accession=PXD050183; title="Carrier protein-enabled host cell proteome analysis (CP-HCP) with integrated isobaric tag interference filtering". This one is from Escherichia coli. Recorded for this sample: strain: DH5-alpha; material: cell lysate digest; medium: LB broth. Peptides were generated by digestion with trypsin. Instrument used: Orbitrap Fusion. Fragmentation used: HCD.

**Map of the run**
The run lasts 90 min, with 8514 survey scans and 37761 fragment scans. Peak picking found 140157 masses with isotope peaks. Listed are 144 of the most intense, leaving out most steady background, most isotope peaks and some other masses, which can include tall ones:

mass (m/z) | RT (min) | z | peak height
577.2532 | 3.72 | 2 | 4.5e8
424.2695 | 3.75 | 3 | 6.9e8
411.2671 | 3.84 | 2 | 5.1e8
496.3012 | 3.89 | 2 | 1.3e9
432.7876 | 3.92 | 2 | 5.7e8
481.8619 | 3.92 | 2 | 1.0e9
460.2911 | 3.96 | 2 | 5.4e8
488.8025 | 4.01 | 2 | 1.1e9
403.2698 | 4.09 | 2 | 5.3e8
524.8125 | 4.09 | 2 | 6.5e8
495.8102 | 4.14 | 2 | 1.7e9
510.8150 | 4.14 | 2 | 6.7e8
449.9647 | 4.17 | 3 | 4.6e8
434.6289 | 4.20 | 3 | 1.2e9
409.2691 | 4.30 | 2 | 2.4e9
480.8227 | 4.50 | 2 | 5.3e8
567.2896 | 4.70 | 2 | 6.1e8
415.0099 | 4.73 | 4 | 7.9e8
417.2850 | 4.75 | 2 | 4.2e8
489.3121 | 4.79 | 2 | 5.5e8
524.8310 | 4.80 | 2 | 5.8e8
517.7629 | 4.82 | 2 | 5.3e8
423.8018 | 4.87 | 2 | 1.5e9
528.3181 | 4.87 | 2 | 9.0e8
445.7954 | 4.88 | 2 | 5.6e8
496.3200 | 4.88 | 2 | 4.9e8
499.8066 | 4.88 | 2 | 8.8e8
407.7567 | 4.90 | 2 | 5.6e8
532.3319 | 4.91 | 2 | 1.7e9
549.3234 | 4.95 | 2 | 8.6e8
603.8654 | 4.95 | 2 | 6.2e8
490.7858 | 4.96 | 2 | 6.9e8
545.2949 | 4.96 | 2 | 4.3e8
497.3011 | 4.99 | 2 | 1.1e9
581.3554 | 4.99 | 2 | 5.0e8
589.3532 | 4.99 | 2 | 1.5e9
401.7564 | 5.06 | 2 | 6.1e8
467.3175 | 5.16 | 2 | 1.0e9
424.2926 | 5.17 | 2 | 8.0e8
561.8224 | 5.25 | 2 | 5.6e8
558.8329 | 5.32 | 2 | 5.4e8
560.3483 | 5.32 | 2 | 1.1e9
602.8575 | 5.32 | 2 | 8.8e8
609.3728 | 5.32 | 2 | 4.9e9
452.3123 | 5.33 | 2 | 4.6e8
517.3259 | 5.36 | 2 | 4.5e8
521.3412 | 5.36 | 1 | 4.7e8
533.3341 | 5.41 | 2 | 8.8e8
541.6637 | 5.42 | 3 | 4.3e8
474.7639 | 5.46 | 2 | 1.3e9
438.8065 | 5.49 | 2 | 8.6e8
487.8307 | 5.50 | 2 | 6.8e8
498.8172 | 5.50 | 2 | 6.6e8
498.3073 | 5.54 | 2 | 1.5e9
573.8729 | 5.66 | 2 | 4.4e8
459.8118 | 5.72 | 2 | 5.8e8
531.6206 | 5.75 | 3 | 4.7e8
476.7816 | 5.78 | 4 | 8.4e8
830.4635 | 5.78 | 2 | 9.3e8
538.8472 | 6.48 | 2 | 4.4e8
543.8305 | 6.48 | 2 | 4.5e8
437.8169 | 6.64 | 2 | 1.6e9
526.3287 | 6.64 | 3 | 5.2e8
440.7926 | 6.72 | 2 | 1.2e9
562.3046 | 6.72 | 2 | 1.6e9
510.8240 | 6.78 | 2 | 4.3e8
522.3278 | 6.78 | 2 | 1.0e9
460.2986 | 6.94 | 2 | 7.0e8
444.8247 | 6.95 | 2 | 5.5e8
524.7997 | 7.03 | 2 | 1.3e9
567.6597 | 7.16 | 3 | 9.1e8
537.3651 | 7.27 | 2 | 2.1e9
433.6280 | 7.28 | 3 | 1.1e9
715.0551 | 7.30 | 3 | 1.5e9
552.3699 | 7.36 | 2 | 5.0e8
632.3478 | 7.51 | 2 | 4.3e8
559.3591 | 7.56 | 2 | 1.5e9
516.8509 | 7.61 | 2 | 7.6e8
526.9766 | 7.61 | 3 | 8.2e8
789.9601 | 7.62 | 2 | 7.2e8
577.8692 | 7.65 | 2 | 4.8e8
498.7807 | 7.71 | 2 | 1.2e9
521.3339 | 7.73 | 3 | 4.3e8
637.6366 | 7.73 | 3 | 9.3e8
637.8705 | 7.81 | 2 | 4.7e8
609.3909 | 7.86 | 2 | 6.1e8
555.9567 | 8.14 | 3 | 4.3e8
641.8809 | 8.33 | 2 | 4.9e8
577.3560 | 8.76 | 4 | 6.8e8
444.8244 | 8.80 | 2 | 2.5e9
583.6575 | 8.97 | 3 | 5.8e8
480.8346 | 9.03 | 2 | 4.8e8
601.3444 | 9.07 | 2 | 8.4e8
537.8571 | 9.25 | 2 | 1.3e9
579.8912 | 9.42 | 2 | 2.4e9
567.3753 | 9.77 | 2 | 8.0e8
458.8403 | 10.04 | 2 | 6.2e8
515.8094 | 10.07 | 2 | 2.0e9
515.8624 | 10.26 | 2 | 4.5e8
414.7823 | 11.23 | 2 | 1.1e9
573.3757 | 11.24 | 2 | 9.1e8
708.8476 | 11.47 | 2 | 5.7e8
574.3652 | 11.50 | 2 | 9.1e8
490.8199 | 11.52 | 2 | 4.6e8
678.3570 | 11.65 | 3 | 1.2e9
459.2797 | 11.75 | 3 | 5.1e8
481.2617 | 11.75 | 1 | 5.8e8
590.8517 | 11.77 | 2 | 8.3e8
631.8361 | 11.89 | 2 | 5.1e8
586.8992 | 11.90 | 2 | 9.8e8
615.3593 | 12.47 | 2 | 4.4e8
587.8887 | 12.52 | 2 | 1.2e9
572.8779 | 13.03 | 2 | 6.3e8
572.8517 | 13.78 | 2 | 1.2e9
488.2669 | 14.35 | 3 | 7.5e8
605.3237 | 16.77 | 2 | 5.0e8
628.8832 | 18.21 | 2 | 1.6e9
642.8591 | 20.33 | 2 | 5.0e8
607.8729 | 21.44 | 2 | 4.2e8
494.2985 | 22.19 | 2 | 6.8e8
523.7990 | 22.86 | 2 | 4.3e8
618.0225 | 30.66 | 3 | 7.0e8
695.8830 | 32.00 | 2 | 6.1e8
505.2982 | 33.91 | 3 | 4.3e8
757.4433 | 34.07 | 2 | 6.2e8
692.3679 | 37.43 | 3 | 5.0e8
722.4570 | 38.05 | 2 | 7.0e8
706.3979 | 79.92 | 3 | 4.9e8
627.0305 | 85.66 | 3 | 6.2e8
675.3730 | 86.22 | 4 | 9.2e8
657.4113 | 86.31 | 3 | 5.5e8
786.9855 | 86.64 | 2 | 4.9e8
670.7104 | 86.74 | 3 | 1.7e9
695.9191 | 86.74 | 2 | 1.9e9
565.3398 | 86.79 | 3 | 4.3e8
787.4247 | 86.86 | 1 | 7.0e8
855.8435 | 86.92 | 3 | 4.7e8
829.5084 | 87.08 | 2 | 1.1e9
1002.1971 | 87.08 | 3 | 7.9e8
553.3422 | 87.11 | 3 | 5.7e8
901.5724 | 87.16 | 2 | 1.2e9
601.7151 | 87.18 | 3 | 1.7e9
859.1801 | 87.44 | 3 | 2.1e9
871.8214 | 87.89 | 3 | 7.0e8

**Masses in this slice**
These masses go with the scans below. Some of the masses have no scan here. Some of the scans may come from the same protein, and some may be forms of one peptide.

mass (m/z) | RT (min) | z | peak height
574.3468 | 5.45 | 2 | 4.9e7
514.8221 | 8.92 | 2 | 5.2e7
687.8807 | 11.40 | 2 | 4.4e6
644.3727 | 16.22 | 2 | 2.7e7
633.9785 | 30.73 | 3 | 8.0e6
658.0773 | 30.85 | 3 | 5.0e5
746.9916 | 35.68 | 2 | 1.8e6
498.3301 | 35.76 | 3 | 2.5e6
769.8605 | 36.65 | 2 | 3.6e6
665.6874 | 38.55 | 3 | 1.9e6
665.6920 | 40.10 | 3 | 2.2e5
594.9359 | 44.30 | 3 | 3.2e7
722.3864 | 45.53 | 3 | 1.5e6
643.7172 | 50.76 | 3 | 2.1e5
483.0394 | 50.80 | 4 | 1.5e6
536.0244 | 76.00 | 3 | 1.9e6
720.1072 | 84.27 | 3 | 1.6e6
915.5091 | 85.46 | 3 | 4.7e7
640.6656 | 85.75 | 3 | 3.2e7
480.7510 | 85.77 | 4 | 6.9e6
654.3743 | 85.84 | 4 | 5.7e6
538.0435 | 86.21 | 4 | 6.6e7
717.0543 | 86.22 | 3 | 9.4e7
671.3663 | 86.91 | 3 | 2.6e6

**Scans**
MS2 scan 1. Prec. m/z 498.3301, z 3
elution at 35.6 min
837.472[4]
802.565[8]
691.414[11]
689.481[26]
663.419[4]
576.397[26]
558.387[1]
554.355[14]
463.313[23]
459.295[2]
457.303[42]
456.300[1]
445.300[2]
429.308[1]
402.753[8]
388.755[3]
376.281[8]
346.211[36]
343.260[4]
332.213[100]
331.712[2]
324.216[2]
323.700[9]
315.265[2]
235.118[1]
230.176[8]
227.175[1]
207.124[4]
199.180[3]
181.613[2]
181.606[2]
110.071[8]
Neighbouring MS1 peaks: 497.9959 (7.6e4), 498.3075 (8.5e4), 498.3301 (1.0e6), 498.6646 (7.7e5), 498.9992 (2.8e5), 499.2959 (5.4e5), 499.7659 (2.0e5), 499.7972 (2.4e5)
Call: (tmt)-INPHIILSK(tmt)
Estimated confidence: firm
Protein: Ribosome-associated factor Y (yfiA, P0AD51)
Assigned peaks: 376.281 (y1), 463.313 (y2), 576.397 (y3), 689.481 (y4), 802.565 (y5), 343.260 (b1), 457.303 (b2), 554.355 (b3), 691.414 (b4), 346.211 (b4²⁺), 402.753 (b5²⁺), 459.295 (b6²⁺), 445.300 (y2-H2O), 558.387 (y3-H2O), 315.265 (a1), 429.308 (a2), 663.419 (a4), 110.071 (imm(H))

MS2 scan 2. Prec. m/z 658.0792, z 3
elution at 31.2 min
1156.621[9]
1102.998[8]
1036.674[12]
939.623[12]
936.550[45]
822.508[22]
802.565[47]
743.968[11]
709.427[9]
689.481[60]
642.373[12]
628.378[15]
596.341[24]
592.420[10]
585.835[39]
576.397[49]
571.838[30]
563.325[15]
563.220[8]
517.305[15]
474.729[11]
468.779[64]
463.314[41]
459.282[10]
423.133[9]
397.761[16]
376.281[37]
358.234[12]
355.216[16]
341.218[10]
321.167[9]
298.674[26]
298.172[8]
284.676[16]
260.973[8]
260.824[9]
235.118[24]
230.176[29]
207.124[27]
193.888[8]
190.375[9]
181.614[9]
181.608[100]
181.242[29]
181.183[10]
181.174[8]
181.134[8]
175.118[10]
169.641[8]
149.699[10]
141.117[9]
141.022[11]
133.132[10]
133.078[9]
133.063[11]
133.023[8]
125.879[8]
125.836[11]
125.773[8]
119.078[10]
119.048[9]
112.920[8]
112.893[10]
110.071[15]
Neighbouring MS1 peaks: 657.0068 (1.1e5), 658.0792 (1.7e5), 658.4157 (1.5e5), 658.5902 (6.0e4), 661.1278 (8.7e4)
Relative to scan 1, the neutral mass is about 479.25 Da heavier. The peaks in common include that scan's y1, y2, y3, y4 and y5. Shifted by that mass, divided by the ion's charge: that scan's b1 to 822.508 (b5 here), b2 to 936.550 (b6 here), b4²⁺ to 585.835 (b8²⁺ here), b5²⁺ to 642.373 (b9²⁺ here).
Call: (tmt)-QTHLINPHIILSK(tmt)
Estimated confidence: firm
Protein: Ribosome-associated factor Y (yfiA, P0AD51)
Assigned peaks: 376.281 (y1), 463.314 (y2), 576.397 (y3), 689.481 (y4), 802.565 (y5), 939.623 (y6), 1036.674 (y7), 358.234 (b1), 459.282 (b2), 596.341 (b3), 298.674 (b3²⁺), 709.427 (b4), 355.216 (b4²⁺), 822.508 (b5), 936.550 (b6), 468.779 (b6²⁺), 517.305 (b7²⁺), 585.835 (b8²⁺), 642.373 (b9²⁺), 207.124 (PH-CO internal), 235.118 (PH internal), 110.071 (imm(H))

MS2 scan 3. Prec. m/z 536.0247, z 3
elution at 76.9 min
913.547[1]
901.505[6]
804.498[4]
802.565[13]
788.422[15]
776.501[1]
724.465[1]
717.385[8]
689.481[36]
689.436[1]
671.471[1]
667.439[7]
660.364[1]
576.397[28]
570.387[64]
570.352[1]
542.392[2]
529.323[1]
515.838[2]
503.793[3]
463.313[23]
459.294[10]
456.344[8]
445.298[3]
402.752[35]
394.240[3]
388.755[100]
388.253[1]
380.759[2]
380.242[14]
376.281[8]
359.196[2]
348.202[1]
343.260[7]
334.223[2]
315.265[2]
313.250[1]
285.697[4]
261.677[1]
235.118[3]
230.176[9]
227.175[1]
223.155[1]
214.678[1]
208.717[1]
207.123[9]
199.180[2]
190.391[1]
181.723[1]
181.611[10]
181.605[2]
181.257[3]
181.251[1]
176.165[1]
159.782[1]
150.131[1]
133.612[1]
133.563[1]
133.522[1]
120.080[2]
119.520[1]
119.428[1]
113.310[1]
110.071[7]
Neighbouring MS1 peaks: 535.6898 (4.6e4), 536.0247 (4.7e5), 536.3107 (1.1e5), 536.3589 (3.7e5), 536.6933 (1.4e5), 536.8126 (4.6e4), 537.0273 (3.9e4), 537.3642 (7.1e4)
Against scan 1, this peptide measures about 113.08 Da heavier. Recurring here: scan 1's b1, y1, y2, y3, y4 and y5. Shifted by that mass, divided by the ion's charge: that scan's b2 to 570.387 (b3 here), b3 to 667.439 (b4 here), b4 to 804.498 (b5 here), b4²⁺ to 402.752 (b5²⁺ here), b5²⁺ to 459.294 (b6²⁺ here).
Call: (tmt)-LINPHIILSK(tmt)
Estimated confidence: firm
Protein: Ribosome-associated factor Y (yfiA, P0AD51)
Assigned peaks: 376.281 (y1), 463.313 (y2), 576.397 (y3), 689.481 (y4), 802.565 (y5), 343.260 (b1), 456.344 (b2), 570.387 (b3), 667.439 (b4), 804.498 (b5), 402.752 (b5²⁺), 459.294 (b6²⁺), 515.838 (b7²⁺), 445.298 (y2-H2O), 223.155 (y2-H2O²⁺), 671.471 (y4-H2O), 394.240 (b5-NH3²⁺), 315.265 (a1), 542.392 (a3), 776.501 (a5), 110.071 (imm(H))

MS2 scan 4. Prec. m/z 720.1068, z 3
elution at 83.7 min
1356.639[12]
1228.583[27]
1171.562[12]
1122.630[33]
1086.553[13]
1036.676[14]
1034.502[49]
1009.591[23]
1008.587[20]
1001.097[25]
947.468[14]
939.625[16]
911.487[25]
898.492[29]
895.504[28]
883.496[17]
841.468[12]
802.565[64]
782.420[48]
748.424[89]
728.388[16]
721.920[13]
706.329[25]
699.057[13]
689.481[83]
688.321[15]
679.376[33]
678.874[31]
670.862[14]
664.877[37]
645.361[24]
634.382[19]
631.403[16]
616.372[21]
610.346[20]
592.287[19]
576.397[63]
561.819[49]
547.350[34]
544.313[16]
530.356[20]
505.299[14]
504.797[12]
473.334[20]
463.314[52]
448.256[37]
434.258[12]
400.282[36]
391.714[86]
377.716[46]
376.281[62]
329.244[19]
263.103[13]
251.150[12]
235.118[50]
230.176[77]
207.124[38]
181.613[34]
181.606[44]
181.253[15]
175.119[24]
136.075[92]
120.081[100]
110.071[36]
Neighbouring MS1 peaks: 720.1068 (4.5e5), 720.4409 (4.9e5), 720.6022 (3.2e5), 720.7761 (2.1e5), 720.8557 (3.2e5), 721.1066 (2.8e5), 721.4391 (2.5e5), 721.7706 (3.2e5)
Relative to scan 2, this peptide measures about 186.08 Da heavier. Recurring here: that scan's y1, y2, y3, y4, y5, y6 and y7. Shifted by that mass, divided by the ion's charge: that scan's b1 to 544.313 (b2 here), b2 to 645.361 (b3 here), b3 to 782.420 (b4 here), b3²⁺ to 391.714 (b4²⁺ here), b4 to 895.504 (b5 here).
Call: (tmt)-WQTHLINPHIILSK(tmt)
Estimated confidence: firm
Protein: Ribosome-associated factor Y (yfiA, P0AD51)
Assigned peaks: 376.281 (y1), 463.314 (y2), 576.397 (y3), 689.481 (y4), 802.565 (y5), 939.625 (y6), 1036.676 (y7), 544.313 (b2), 645.361 (b3), 782.420 (b4), 391.714 (b4²⁺), 895.504 (b5), 448.256 (b5²⁺), 1008.587 (b6), 504.797 (b6²⁺), 1122.630 (b7), 561.819 (b7²⁺), 610.346 (b8²⁺), 678.874 (b9²⁺), 883.496 (b13-NH3²⁺), 110.071 (imm(H)), 505.299 (b6²⁺ iso1), 679.376 (b9²⁺ iso1), 1009.591 (b6 iso1)

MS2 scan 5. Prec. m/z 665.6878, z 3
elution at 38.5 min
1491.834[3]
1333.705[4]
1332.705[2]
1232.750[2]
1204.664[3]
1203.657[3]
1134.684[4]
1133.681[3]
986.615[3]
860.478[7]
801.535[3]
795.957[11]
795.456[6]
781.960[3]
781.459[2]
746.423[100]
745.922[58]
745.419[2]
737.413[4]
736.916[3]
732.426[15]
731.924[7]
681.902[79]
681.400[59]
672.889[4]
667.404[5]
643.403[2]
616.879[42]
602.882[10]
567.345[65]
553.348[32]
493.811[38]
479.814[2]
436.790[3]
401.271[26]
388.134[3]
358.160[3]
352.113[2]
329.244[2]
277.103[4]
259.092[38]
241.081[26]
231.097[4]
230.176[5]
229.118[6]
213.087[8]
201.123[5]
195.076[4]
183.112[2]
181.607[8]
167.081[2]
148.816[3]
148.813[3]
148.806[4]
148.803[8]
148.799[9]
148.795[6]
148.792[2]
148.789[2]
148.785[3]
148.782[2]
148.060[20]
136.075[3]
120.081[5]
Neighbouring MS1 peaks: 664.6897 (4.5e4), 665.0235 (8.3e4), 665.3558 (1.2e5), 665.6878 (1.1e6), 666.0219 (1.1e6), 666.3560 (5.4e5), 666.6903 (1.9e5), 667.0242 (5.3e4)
Call: (tmt)-VK(tmt)DANFVEEVEEE
Estimated confidence: firm
Protein: Ribosome-associated factor Y (yfiA, P0AD51)
Assigned peaks: 148.060 (y1), 277.103 (y2), 329.244 (b1), 801.535 (b3), 401.271 (b3²⁺), 436.790 (b4²⁺), 986.615 (b5), 493.811 (b5²⁺), 1133.681 (b6), 567.345 (b6²⁺), 1232.750 (b7), 616.879 (b7²⁺), 681.400 (b8²⁺), 745.922 (b9²⁺), 795.456 (b10²⁺), 259.092 (y2-H2O), 388.134 (y3-H2O), 672.889 (b8-NH3²⁺), 736.916 (b9-H2O²⁺), 737.413 (b9-NH3²⁺), 120.081 (imm(F)), 681.902 (b8²⁺ iso1), 746.423 (b9²⁺ iso1), 795.957 (b10²⁺ iso1), 1134.684 (b6 iso1)

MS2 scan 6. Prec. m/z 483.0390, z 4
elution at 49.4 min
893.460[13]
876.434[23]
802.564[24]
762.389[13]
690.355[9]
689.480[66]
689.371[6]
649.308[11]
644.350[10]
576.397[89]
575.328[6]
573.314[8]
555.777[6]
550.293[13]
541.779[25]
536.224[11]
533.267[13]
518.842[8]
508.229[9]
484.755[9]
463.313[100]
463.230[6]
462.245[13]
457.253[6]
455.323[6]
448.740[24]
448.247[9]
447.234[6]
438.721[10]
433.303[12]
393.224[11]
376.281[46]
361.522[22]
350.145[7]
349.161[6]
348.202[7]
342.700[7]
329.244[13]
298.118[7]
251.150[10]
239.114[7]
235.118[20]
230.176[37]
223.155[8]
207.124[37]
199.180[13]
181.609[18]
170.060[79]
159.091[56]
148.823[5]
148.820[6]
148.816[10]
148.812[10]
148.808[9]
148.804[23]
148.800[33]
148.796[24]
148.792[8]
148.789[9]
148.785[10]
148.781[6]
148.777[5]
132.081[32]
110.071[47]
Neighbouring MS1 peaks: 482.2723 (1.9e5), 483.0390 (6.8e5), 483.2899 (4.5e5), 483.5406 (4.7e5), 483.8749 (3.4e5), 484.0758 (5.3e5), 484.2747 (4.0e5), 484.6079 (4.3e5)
Compared with scan 4, this peptide measures about 229.17 Da lighter. The peaks in common include that scan's y1, y2, y3, y4 and y5. Shifted by that mass, divided by the ion's charge: that scan's b7 to 893.460, b7²⁺ to 447.234.
Call: WQTHLINPHIILSK(tmt)
Estimated confidence: good
Protein: Ribosome-associated factor Y (yfiA, P0AD51)
Assigned peaks: 376.281 (y1), 463.313 (y2), 576.397 (y3), 689.480 (y4), 802.564 (y5), 518.842 (y7²⁺), 893.460 (b7), 447.234 (b7²⁺), 223.155 (y2-H2O²⁺), 298.118 (b2-NH3), 536.224 (b4-NH3), 649.308 (b5-NH3), 762.389 (b6-NH3), 876.434 (b7-NH3), 438.721 (b7-NH3²⁺), 555.777 (b9-NH3²⁺), 207.124 (PH-CO internal), 235.118 (PH internal), 239.114 (TH internal), 251.150 (HL internal), 348.202 (PHI internal), 349.161 (NPH internal), 462.245 (INPH internal), 110.071 (imm(H)), 159.091 (imm(W))

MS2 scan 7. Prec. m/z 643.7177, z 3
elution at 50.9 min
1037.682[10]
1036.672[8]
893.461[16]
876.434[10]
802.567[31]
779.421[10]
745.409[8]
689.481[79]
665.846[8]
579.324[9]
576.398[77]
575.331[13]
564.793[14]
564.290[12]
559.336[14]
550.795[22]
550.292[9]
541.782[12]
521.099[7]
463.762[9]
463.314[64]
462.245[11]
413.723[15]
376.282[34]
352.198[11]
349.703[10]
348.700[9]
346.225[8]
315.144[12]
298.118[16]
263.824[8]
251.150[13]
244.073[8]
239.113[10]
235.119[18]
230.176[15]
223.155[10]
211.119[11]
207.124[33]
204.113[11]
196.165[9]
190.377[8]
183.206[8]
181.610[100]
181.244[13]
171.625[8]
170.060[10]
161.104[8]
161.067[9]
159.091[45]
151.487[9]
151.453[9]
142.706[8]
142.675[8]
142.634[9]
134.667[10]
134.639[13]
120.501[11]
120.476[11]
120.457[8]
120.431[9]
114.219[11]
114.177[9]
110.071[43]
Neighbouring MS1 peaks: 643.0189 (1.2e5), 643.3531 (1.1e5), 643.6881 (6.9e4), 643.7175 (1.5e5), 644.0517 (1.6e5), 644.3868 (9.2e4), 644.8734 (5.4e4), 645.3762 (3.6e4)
Same neutral mass as scan 6, in a different charge state, but 2 min later. Shared peaks include that scan's b7, y1, y2, y3, y4 and y5.
Call: WQTHLINPHIILSK(tmt)
Estimated confidence: firm
Protein: Ribosome-associated factor Y (yfiA, P0AD51)
Assigned peaks: 376.282 (y1), 463.314 (y2), 576.398 (y3), 689.481 (y4), 802.567 (y5), 1036.672 (y7), 315.144 (b2), 779.421 (b6), 893.461 (b7), 564.290 (b9²⁺), 223.155 (y2-H2O²⁺), 298.118 (b2-NH3), 876.434 (b7-NH3), 207.124 (PH-CO internal), 211.119 (TH-CO internal), 235.119 (PH internal), 239.113 (TH internal), 251.150 (HL internal), 352.198 (THL internal), 462.245 (INPH internal), 110.071 (imm(H)), 159.091 (imm(W)), 564.793 (b9²⁺ iso1), 1037.682 (y7 iso1)

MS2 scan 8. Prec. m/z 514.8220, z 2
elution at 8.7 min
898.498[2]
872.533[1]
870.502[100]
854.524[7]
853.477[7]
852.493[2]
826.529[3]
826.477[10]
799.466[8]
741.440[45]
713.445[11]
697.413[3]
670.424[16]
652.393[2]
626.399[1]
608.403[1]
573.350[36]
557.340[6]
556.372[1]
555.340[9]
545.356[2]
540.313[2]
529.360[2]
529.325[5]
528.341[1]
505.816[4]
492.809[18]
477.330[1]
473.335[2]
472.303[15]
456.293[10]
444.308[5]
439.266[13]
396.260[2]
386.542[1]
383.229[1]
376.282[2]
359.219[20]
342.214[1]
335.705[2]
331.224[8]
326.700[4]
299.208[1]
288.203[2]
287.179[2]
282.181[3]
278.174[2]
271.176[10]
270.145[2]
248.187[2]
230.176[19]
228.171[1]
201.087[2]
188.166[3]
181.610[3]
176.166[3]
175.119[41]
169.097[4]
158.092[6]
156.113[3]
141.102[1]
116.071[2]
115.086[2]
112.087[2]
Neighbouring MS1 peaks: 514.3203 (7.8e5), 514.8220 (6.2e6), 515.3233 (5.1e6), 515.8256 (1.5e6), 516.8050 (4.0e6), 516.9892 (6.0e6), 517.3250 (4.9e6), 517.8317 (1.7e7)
Call: (tmt)-EITPAIR
Estimated confidence: good
Protein: Ribosome-associated factor Y (yfiA, P0AD51)
Assigned peaks: 175.119 (y1), 288.203 (y2), 456.293 (y4), 557.340 (y5), 670.424 (y6), 359.219 (b1), 472.303 (b2), 573.350 (b3), 741.440 (b5), 854.524 (b6), 158.092 (y1-NH3), 271.176 (y2-NH3), 342.214 (y3-NH3), 439.266 (y4-NH3), 540.313 (y5-NH3), 555.340 (b3-H2O), 652.393 (b4-H2O), 331.224 (a1), 444.308 (a2), 545.356 (a3), 713.445 (a5), 826.529 (a6), 505.816 (precursor-H2O²⁺), 141.102 (PA-CO internal), 169.097 (PA internal), 270.145 (TPA internal), 282.181 (PAI internal), 383.229 (ITPA internal), 112.087 (imm(R-NH3))

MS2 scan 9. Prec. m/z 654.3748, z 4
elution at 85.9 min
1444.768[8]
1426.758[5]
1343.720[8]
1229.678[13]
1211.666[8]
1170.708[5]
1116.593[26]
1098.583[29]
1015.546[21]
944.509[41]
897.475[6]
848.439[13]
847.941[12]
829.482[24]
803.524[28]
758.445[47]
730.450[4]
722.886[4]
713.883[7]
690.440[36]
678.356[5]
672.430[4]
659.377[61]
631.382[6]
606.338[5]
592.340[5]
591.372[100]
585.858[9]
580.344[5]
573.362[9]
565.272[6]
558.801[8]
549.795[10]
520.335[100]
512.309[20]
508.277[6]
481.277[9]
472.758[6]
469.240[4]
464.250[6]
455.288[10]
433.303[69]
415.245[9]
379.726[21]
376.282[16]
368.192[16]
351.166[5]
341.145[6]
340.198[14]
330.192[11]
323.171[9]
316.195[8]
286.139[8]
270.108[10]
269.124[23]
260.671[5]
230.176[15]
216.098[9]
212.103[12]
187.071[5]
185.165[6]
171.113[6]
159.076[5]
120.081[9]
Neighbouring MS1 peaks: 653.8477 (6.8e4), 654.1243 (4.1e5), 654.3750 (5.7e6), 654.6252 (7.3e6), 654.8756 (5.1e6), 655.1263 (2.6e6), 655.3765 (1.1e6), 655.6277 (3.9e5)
Call: (tmt)-PQGFVADATINTPNGVLVASGK(tmt)
Estimated confidence: firm
Protein: Ribosome-associated factor Y (yfiA, P0AD51)
Assigned peaks: 376.282 (y1), 433.303 (y2), 520.335 (y3), 260.671 (y3²⁺), 591.372 (y4), 690.440 (y5), 803.524 (y6), 1170.708 (y10), 585.858 (y10²⁺), 455.288 (b2), 512.309 (b3), 659.377 (b4), 758.445 (b5), 829.482 (b6), 944.509 (b7), 1015.546 (b8), 1116.593 (b9), 1229.678 (b10), 1343.720 (b11), 1444.768 (b12), 573.362 (y4-H2O), 672.430 (y5-H2O), 1098.583 (b9-H2O), 1211.666 (b10-H2O), 1426.758 (b12-H2O), 631.382 (a4), 730.450 (a5), 159.076 (AS internal), 171.113 (VA internal), 187.071 (AD internal), 212.103 (PN internal), 216.098 (NT internal), 269.124 (PNG internal), 286.139 (VAD internal), 368.192 (PNGV internal), 481.277 (PNGVL internal), 120.081 (imm(F))

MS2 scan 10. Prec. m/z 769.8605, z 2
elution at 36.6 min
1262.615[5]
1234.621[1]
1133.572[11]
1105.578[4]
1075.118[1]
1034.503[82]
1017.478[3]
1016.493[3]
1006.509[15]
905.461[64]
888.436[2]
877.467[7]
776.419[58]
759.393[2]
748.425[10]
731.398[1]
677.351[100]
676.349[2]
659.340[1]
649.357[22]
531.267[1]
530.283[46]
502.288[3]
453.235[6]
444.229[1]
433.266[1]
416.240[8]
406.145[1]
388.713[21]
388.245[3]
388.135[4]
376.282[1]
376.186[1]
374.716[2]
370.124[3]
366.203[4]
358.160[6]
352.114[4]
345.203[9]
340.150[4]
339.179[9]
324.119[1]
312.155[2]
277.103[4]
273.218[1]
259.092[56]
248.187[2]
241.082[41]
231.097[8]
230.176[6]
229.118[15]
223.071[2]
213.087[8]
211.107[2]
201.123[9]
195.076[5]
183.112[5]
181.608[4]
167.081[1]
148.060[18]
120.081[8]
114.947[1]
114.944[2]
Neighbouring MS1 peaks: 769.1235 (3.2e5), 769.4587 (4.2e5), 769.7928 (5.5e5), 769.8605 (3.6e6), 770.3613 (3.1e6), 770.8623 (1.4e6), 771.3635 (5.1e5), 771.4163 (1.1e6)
Relative to scan 5, this peptide measures about 456.34 Da lighter. The peaks in common include that scan's y1 and y2. Shifted by that mass: that scan's b3 to 345.203 (b1 here), b5 to 530.283 (b3 here), b6 to 677.351 (b4 here), b7 to 776.419 (b5 here).
Call: (tmt)-DANFVEEVEEE
Estimated confidence: firm
Protein: Ribosome-associated factor Y (yfiA, P0AD51)
Assigned peaks: 148.060 (y1), 277.103 (y2), 406.145 (y3), 345.203 (b1), 416.240 (b2), 530.283 (b3), 677.351 (b4), 776.419 (b5), 905.461 (b6), 1034.503 (b7), 1133.572 (b8), 1262.615 (b9), 259.092 (y2-H2O), 388.135 (y3-H2O), 659.340 (b4-H2O), 759.393 (b5-NH3), 888.436 (b6-NH3), 1016.493 (b7-H2O), 1017.478 (b7-NH3), 388.245 (a2), 502.288 (a3), 649.357 (a4), 748.425 (a5), 877.467 (a6), 1006.509 (a7), 1105.578 (a8), 1234.621 (a9), 201.123 (VE-CO internal), 211.107 (VE-H2O internal), 229.118 (VE internal), 340.150 (VEE-H2O internal), 358.160 (VEE internal), 376.186 (FVE internal), 120.081 (imm(F))

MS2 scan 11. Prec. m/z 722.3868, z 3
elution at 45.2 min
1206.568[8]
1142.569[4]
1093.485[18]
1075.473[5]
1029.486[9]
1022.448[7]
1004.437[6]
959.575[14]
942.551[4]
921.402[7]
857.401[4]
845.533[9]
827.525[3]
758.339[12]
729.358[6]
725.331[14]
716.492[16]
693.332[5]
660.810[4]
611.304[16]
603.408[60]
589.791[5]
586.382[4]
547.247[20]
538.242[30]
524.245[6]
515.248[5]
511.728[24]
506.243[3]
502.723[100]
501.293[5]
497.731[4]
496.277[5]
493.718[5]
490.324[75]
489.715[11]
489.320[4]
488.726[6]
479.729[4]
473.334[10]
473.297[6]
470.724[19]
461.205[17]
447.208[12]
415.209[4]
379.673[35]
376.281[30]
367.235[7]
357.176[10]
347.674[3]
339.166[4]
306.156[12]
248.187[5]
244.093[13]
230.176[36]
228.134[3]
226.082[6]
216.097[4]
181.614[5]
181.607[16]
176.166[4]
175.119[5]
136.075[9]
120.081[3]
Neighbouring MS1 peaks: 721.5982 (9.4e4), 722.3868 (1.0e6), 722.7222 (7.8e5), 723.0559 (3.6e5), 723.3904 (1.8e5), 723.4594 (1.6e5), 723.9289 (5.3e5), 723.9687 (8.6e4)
Call: (tmt)-HEDM(ox)YTAINELINK(tmt)
Estimated confidence: firm
Protein: Ribosome-associated factor Y (yfiA, P0AD51)
Assigned peaks: 376.281 (y1), 490.324 (y2), 603.408 (y3), 716.492 (y4), 845.533 (y5), 959.575 (y6), 367.235 (b1), 496.277 (b2), 611.304 (b3), 306.156 (b3²⁺), 758.339 (b4), 379.673 (b4²⁺), 921.402 (b5), 461.205 (b5²⁺), 1022.448 (b6), 511.728 (b6²⁺), 1093.485 (b7), 547.247 (b7²⁺), 1206.568 (b8), 660.810 (b9²⁺), 725.331 (b10²⁺), 473.297 (y2-NH3), 586.382 (y3-NH3), 827.525 (y5-H2O), 942.551 (y6-NH3), 857.401 (b5-CH4SO), 1004.437 (b6-H2O), 502.723 (b6-H2O²⁺), 1029.486 (b7-CH4SO), 1075.473 (b7-H2O), 538.242 (b7-H2O²⁺), 1142.569 (b8-CH4SO), 216.097 (NE-CO internal), 226.082 (NE-H2O internal), 228.134 (IN internal), 244.093 (NE internal), 339.166 (INE-H2O internal), 357.176 (INE internal), 136.075 (imm(Y))

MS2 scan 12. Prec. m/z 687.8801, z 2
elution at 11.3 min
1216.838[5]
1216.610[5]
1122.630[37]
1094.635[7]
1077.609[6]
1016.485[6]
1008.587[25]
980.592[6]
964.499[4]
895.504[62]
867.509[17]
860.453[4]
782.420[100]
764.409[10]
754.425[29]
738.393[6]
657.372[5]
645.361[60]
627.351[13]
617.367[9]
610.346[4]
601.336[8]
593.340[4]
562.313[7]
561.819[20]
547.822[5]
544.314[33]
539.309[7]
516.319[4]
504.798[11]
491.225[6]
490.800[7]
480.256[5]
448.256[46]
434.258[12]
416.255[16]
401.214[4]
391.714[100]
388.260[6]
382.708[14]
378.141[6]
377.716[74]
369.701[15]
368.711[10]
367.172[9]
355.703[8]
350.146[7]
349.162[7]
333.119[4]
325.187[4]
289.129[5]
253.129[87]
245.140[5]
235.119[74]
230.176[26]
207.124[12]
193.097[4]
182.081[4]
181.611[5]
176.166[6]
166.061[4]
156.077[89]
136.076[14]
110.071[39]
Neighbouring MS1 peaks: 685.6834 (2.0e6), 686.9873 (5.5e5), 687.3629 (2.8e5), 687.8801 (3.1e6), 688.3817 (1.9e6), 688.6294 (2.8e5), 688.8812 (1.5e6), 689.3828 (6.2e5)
Against scan 4, this peptide measures about 783.55 Da lighter. The peaks in common include that scan's b4²⁺, b5, b5²⁺, b6, b6²⁺, b7, b7²⁺ and b8²⁺. Moved by the same mass: that scan's y6 to 156.077 (y1 here), y7 to 253.129 (y2 here).
Call: (tmt)-WQTHLINPH
Estimated confidence: firm
Protein: Ribosome-associated factor Y (yfiA, P0AD51)
Assigned peaks: 156.077 (y1), 253.129 (y2), 367.172 (y3), 480.256 (y4), 593.340 (y5), 416.255 (b1), 544.314 (b2), 645.361 (b3), 782.420 (b4), 391.714 (b4²⁺), 895.504 (b5), 448.256 (b5²⁺), 1008.587 (b6), 504.798 (b6²⁺), 1122.630 (b7), 561.819 (b7²⁺), 610.346 (b8²⁺), 235.119 (y2-H2O), 349.162 (y3-H2O), 350.146 (y3-NH3), 627.351 (b3-H2O), 764.409 (b4-H2O), 382.708 (b4-H2O²⁺), 601.336 (b8-H2O²⁺), 388.260 (a1), 516.319 (a2), 617.367 (a3), 754.425 (a4), 867.509 (a5), 980.592 (a6), 1094.635 (a7), 325.187 (INP internal), 110.071 (imm(H))

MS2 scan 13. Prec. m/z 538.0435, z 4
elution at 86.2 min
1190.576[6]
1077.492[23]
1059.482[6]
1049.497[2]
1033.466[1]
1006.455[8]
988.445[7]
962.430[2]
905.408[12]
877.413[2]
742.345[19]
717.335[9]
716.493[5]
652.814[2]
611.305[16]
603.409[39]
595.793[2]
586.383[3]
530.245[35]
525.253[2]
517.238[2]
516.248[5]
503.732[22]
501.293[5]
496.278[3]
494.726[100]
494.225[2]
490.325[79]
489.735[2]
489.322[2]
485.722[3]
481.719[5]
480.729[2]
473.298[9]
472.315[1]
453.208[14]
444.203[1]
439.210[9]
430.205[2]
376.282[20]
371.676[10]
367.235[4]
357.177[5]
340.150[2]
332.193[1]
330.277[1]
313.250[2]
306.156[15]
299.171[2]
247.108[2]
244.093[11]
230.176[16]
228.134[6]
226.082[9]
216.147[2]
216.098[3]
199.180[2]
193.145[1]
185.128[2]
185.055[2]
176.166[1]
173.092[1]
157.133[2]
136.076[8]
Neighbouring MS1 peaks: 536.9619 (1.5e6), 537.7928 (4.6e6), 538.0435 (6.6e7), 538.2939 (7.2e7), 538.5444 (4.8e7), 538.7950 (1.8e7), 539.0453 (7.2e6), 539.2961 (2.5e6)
Compared with scan 11, the neutral mass is about 15.99 Da lighter. The peaks in common include that scan's b1, b2, b3, b3²⁺, y1, y2, y3 and y4. Shifted by that mass, divided by the ion's charge: scan 11's b4 to 742.345, b4²⁺ to 371.676, b5 to 905.408, b5²⁺ to 453.208, b6 to 1006.455.
Call: (tmt)-HEDMYTAINELINK(tmt)
Estimated confidence: firm
Protein: Ribosome-associated factor Y (yfiA, P0AD51)
Assigned peaks: 376.282 (y1), 490.325 (y2), 603.409 (y3), 716.493 (y4), 367.235 (b1), 496.278 (b2), 611.305 (b3), 306.156 (b3²⁺), 742.345 (b4), 371.676 (b4²⁺), 905.408 (b5), 453.208 (b5²⁺), 1006.455 (b6), 503.732 (b6²⁺), 1077.492 (b7), 1190.576 (b8), 595.793 (b8²⁺), 652.814 (b9²⁺), 717.335 (b10²⁺), 472.315 (y2-H2O), 473.298 (y2-NH3), 586.383 (y3-NH3), 444.203 (b5-H2O²⁺), 988.445 (b6-H2O), 494.726 (b6-H2O²⁺), 1059.482 (b7-H2O), 530.245 (b7-H2O²⁺), 877.413 (a5), 1049.497 (a7), 157.133 (AI-CO internal), 173.092 (TA internal), 185.128 (AI internal), 216.098 (NE-CO internal), 226.082 (NE-H2O internal), 228.134 (IN internal), 244.093 (NE internal), 299.171 (AIN internal), 357.177 (INE internal), 136.076 (imm(Y))

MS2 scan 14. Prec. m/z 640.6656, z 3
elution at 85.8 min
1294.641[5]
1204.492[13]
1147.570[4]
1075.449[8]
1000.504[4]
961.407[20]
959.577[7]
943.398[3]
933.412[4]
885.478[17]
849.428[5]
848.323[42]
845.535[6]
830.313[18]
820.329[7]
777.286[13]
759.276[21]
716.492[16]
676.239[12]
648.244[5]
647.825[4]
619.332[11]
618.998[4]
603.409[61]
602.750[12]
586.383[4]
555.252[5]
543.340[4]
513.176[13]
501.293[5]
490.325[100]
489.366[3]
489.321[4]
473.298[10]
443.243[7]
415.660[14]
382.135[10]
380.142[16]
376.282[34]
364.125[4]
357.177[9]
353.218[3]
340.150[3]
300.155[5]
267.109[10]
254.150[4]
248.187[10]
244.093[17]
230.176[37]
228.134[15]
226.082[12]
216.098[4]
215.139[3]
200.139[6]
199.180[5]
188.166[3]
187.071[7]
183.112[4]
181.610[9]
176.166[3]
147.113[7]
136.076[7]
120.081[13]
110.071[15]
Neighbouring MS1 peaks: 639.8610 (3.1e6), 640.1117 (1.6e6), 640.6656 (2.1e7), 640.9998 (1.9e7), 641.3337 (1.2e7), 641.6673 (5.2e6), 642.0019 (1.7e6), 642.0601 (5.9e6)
Relative to scan 13, the neutral mass is about 229.17 Da lighter. Recurring here: that scan's y3 and y4. Moved by the same mass: scan 13's b2 to 267.109, b3 to 382.135, b4 to 513.176, b5 to 676.239, b6 to 777.286.
Call: HEDMYTAINELINK(tmt)
Estimated confidence: firm
Protein: Ribosome-associated factor Y (yfiA, P0AD51)
Assigned peaks: 603.409 (y3), 716.492 (y4), 845.535 (y5), 959.577 (y6), 267.109 (b2), 382.135 (b3), 513.176 (b4), 676.239 (b5), 777.286 (b6), 848.323 (b7), 961.407 (b8), 1075.449 (b9), 1204.492 (b10), 602.750 (b10²⁺), 364.125 (b3-H2O), 759.276 (b6-H2O), 380.142 (b6-H2O²⁺), 830.313 (b7-H2O), 415.660 (b7-H2O²⁺), 943.398 (b8-H2O), 648.244 (a5), 820.329 (a7), 933.412 (a8), 200.139 (IN-CO internal), 216.098 (NE-CO internal), 226.082 (NE-H2O internal), 228.134 (IN internal), 244.093 (NE internal), 357.177 (INE internal), 110.071 (imm(H)), 136.076 (imm(Y))

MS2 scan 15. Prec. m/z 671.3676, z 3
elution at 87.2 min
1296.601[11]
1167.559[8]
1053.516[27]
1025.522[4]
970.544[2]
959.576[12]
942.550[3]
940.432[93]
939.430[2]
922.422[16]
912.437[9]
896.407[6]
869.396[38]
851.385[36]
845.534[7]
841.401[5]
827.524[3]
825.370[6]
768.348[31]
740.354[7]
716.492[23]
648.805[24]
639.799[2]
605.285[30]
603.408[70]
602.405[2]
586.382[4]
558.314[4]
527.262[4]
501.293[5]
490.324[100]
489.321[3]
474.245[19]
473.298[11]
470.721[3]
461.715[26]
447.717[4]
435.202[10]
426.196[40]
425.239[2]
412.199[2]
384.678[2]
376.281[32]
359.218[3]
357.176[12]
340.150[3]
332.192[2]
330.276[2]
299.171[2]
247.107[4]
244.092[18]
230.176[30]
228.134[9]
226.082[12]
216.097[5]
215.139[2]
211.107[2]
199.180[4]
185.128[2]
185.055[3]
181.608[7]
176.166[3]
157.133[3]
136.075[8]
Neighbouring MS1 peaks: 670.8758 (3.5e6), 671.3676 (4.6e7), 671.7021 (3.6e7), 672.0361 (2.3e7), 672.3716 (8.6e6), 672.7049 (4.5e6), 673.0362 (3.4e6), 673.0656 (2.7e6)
Against scan 14, the neutral mass is about 92.11 Da heavier. Recurring here: scan 14's y3, y4, y5 and y6. Moved by the same mass: scan 14's b2 to 359.218 (b1 here), b3 to 474.245 (b2 here), b4 to 605.285 (b3 here), b5 to 768.348 (b4 here), b6 to 869.396 (b5 here).
Call: (tmt)-EDMYTAINELINK(tmt)
Estimated confidence: firm
Protein: Ribosome-associated factor Y (yfiA, P0AD51)
Assigned peaks: 376.281 (y1), 490.324 (y2), 603.408 (y3), 716.492 (y4), 845.534 (y5), 959.576 (y6), 359.218 (b1), 474.245 (b2), 605.285 (b3), 768.348 (b4), 869.396 (b5), 940.432 (b6), 1053.516 (b7), 1167.559 (b8), 1296.601 (b9), 473.298 (y2-NH3), 586.382 (y3-NH3), 827.524 (y5-H2O), 942.550 (y6-NH3), 851.385 (b5-H2O), 922.422 (b6-H2O), 740.354 (a4), 841.401 (a5), 912.437 (a6), 1025.522 (a7), 157.133 (AI-CO internal), 185.128 (AI internal), 216.097 (NE-CO internal), 226.082 (NE-H2O internal), 228.134 (IN internal), 244.092 (NE internal), 299.171 (AIN internal), 357.176 (INE internal), 136.075 (imm(Y))

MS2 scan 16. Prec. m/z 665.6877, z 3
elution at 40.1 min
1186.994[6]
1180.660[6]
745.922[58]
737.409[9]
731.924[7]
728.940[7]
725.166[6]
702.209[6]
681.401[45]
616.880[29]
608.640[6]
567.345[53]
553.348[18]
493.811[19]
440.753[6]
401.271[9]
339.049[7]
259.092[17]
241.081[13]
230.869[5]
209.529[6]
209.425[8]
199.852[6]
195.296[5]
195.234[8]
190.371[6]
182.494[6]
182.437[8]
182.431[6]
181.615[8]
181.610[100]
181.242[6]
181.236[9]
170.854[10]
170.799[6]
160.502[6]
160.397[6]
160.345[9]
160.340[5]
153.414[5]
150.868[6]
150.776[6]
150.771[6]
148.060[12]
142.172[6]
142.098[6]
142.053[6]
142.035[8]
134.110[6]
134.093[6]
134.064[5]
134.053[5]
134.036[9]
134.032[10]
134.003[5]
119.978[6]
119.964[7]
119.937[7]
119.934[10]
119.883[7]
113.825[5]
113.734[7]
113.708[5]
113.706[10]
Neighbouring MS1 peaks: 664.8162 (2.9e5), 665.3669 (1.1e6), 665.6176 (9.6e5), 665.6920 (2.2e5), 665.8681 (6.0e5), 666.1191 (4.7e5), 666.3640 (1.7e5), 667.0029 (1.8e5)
Same precursor as scan 5, but 2 min later. Shared peaks include scan 5's b3²⁺, b5²⁺, b6²⁺, b7²⁺, b8²⁺, b9²⁺ and y1.
Call: (tmt)-VK(tmt)DANFVEEVEEE
Estimated confidence: firm
Protein: Ribosome-associated factor Y (yfiA, P0AD51)
Assigned peaks: 148.060 (y1), 401.271 (b3²⁺), 493.811 (b5²⁺), 567.345 (b6²⁺), 616.880 (b7²⁺), 681.401 (b8²⁺), 745.922 (b9²⁺), 259.092 (y2-H2O), 737.409 (b9-NH3²⁺)

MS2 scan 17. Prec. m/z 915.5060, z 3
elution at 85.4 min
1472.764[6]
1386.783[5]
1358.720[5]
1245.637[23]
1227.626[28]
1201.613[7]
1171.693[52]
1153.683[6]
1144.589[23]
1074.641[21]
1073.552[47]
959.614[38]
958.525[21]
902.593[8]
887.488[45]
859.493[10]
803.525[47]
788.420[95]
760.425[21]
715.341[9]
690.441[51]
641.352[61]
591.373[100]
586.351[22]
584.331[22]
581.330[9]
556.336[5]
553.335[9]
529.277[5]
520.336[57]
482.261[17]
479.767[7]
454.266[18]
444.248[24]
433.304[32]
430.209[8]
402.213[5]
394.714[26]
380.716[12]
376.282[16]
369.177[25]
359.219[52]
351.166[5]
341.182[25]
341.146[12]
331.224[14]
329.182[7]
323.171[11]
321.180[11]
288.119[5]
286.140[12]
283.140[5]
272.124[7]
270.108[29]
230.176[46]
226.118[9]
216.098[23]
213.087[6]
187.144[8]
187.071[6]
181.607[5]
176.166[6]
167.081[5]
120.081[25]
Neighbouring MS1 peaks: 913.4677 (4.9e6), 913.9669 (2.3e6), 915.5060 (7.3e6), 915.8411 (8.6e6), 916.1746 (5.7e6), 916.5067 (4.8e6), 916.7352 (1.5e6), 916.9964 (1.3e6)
Compared with scan 9, the neutral mass is about 130.03 Da heavier. Shared peaks include that scan's y1, y2, y3, y4, y5 and y6.
Call: (tmt)-EPQGFVADATINTPN(deam)GVLVASGK(tmt)
Estimated confidence: good
Protein: Ribosome-associated factor Y (yfiA, P0AD51)
Assigned peaks: 376.282 (y1), 433.304 (y2), 520.336 (y3), 591.373 (y4), 690.441 (y5), 803.525 (y6), 902.593 (y7), 959.614 (y8), 1074.641 (y9), 1171.693 (y10), 586.351 (y10²⁺), 1386.783 (y12), 359.219 (b1), 584.331 (b3), 641.352 (b4), 788.420 (b5), 887.488 (b6), 958.525 (b7), 1073.552 (b8), 1144.589 (b9), 1245.637 (b10), 1358.720 (b11), 1472.764 (b12), 1153.683 (y10-H2O), 1227.626 (b10-H2O), 331.224 (a1), 556.336 (a3), 760.425 (a5), 859.493 (a6), 187.071 (AD internal), 213.087 (PN(deam) internal), 216.098 (NT internal), 226.118 (PQ internal), 270.108 (PN(deam)G internal), 272.124 (N(deam)GV internal), 283.140 (PQG internal), 286.140 (VAD internal), 288.119 (DAT internal), 329.182 (TIN internal), 369.177 (PN(deam)GV internal), 430.209 (PQGF internal), 482.261 (PN(deam)GVL internal), 529.277 (PQGFV internal), 581.330 (PN(deam)GVLV internal), 120.081 (imm(F))

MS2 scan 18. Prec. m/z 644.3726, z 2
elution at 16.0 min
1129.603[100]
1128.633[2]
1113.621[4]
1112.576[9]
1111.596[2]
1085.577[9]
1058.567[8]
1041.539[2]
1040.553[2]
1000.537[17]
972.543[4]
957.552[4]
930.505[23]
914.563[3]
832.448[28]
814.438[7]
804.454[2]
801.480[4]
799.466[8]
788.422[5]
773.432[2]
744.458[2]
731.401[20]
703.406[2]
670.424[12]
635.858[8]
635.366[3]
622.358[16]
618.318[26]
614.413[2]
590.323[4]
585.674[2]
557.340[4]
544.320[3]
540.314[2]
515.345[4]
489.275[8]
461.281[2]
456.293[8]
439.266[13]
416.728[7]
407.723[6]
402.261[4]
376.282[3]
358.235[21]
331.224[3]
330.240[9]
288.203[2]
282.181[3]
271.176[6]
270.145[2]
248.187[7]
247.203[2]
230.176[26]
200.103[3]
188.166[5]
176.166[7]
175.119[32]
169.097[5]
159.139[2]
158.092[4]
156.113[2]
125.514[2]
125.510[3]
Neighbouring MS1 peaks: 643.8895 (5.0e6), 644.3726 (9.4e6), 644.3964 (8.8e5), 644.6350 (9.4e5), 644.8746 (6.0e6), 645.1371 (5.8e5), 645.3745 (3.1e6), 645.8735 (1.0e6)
Against scan 8, the neutral mass is about 259.10 Da heavier. Recurring here: scan 8's y1, y2, y4, y5 and y6. Moved by the same mass: scan 8's b1 to 618.318 (b3 here), b2 to 731.401 (b4 here), b3 to 832.448 (b5 here), b5 to 1000.537 (b7 here), b6 to 1113.621 (b8 here).
Call: (tmt)-QMEITPAIR
Estimated confidence: firm
Protein: Ribosome-associated factor Y (yfiA, P0AD51)
Assigned peaks: 175.119 (y1), 288.203 (y2), 456.293 (y4), 557.340 (y5), 670.424 (y6), 799.466 (y7), 930.505 (y8), 358.235 (b1), 489.275 (b2), 618.318 (b3), 731.401 (b4), 832.448 (b5), 1000.537 (b7), 1113.621 (b8), 158.092 (y1-NH3), 271.176 (y2-NH3), 439.266 (y4-NH3), 540.314 (y5-NH3), 814.438 (b5-H2O), 330.240 (a1), 461.281 (a2), 590.323 (a3), 703.406 (a4), 804.454 (a5), 972.543 (a7), 635.366 (precursor-H2O²⁺), 635.858 (precursor-NH3²⁺), 169.097 (PA internal), 270.145 (TPA internal), 282.181 (PAI internal)

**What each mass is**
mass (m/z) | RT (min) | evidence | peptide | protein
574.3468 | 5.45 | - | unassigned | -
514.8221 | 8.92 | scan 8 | (tmt)-EITPAIR | yfiA
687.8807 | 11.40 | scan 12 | (tmt)-WQTHLINPH | yfiA
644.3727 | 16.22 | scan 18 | (tmt)-QMEITPAIR | yfiA
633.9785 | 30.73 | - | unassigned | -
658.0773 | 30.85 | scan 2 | (tmt)-QTHLINPHIILSK(tmt) | yfiA
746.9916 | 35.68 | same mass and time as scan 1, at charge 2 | (tmt)-INPHIILSK(tmt) | yfiA
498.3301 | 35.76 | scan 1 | (tmt)-INPHIILSK(tmt) | yfiA
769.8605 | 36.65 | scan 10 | (tmt)-DANFVEEVEEE | yfiA
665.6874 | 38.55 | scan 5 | (tmt)-VK(tmt)DANFVEEVEEE | yfiA
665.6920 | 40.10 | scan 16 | (tmt)-VK(tmt)DANFVEEVEEE | yfiA
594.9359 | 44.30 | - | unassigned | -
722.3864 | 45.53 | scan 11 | (tmt)-HEDM(ox)YTAINELINK(tmt) | yfiA
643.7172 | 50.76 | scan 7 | WQTHLINPHIILSK(tmt) | yfiA
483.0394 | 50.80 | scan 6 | WQTHLINPHIILSK(tmt) | yfiA
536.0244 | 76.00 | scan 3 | (tmt)-LINPHIILSK(tmt) | yfiA
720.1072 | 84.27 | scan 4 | (tmt)-WQTHLINPHIILSK(tmt) | yfiA
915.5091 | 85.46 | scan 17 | (tmt)-EPQGFVADATINTPN(deam)GVLVASGK(tmt) | yfiA
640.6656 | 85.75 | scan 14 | HEDMYTAINELINK(tmt) | yfiA
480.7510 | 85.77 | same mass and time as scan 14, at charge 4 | HEDMYTAINELINK(tmt) | yfiA
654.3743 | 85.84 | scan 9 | (tmt)-PQGFVADATINTPNGVLVASGK(tmt) | yfiA
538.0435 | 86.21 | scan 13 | (tmt)-HEDMYTAINELINK(tmt) | yfiA
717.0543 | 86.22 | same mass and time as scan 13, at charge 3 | (tmt)-HEDMYTAINELINK(tmt) | yfiA
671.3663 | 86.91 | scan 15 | (tmt)-EDMYTAINELINK(tmt) | yfiA

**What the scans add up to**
- Scans 1, 2, 3, 4, 5, 6, 7, 8, 9, 10, 11, 12, 13, 14, 15, 16, 17 and 18: 13 peptides of Ribosome-associated factor Y (yfiA, P0AD51). These scans cover residues 9-17, 30-80 and 101-113 of its 113 residues.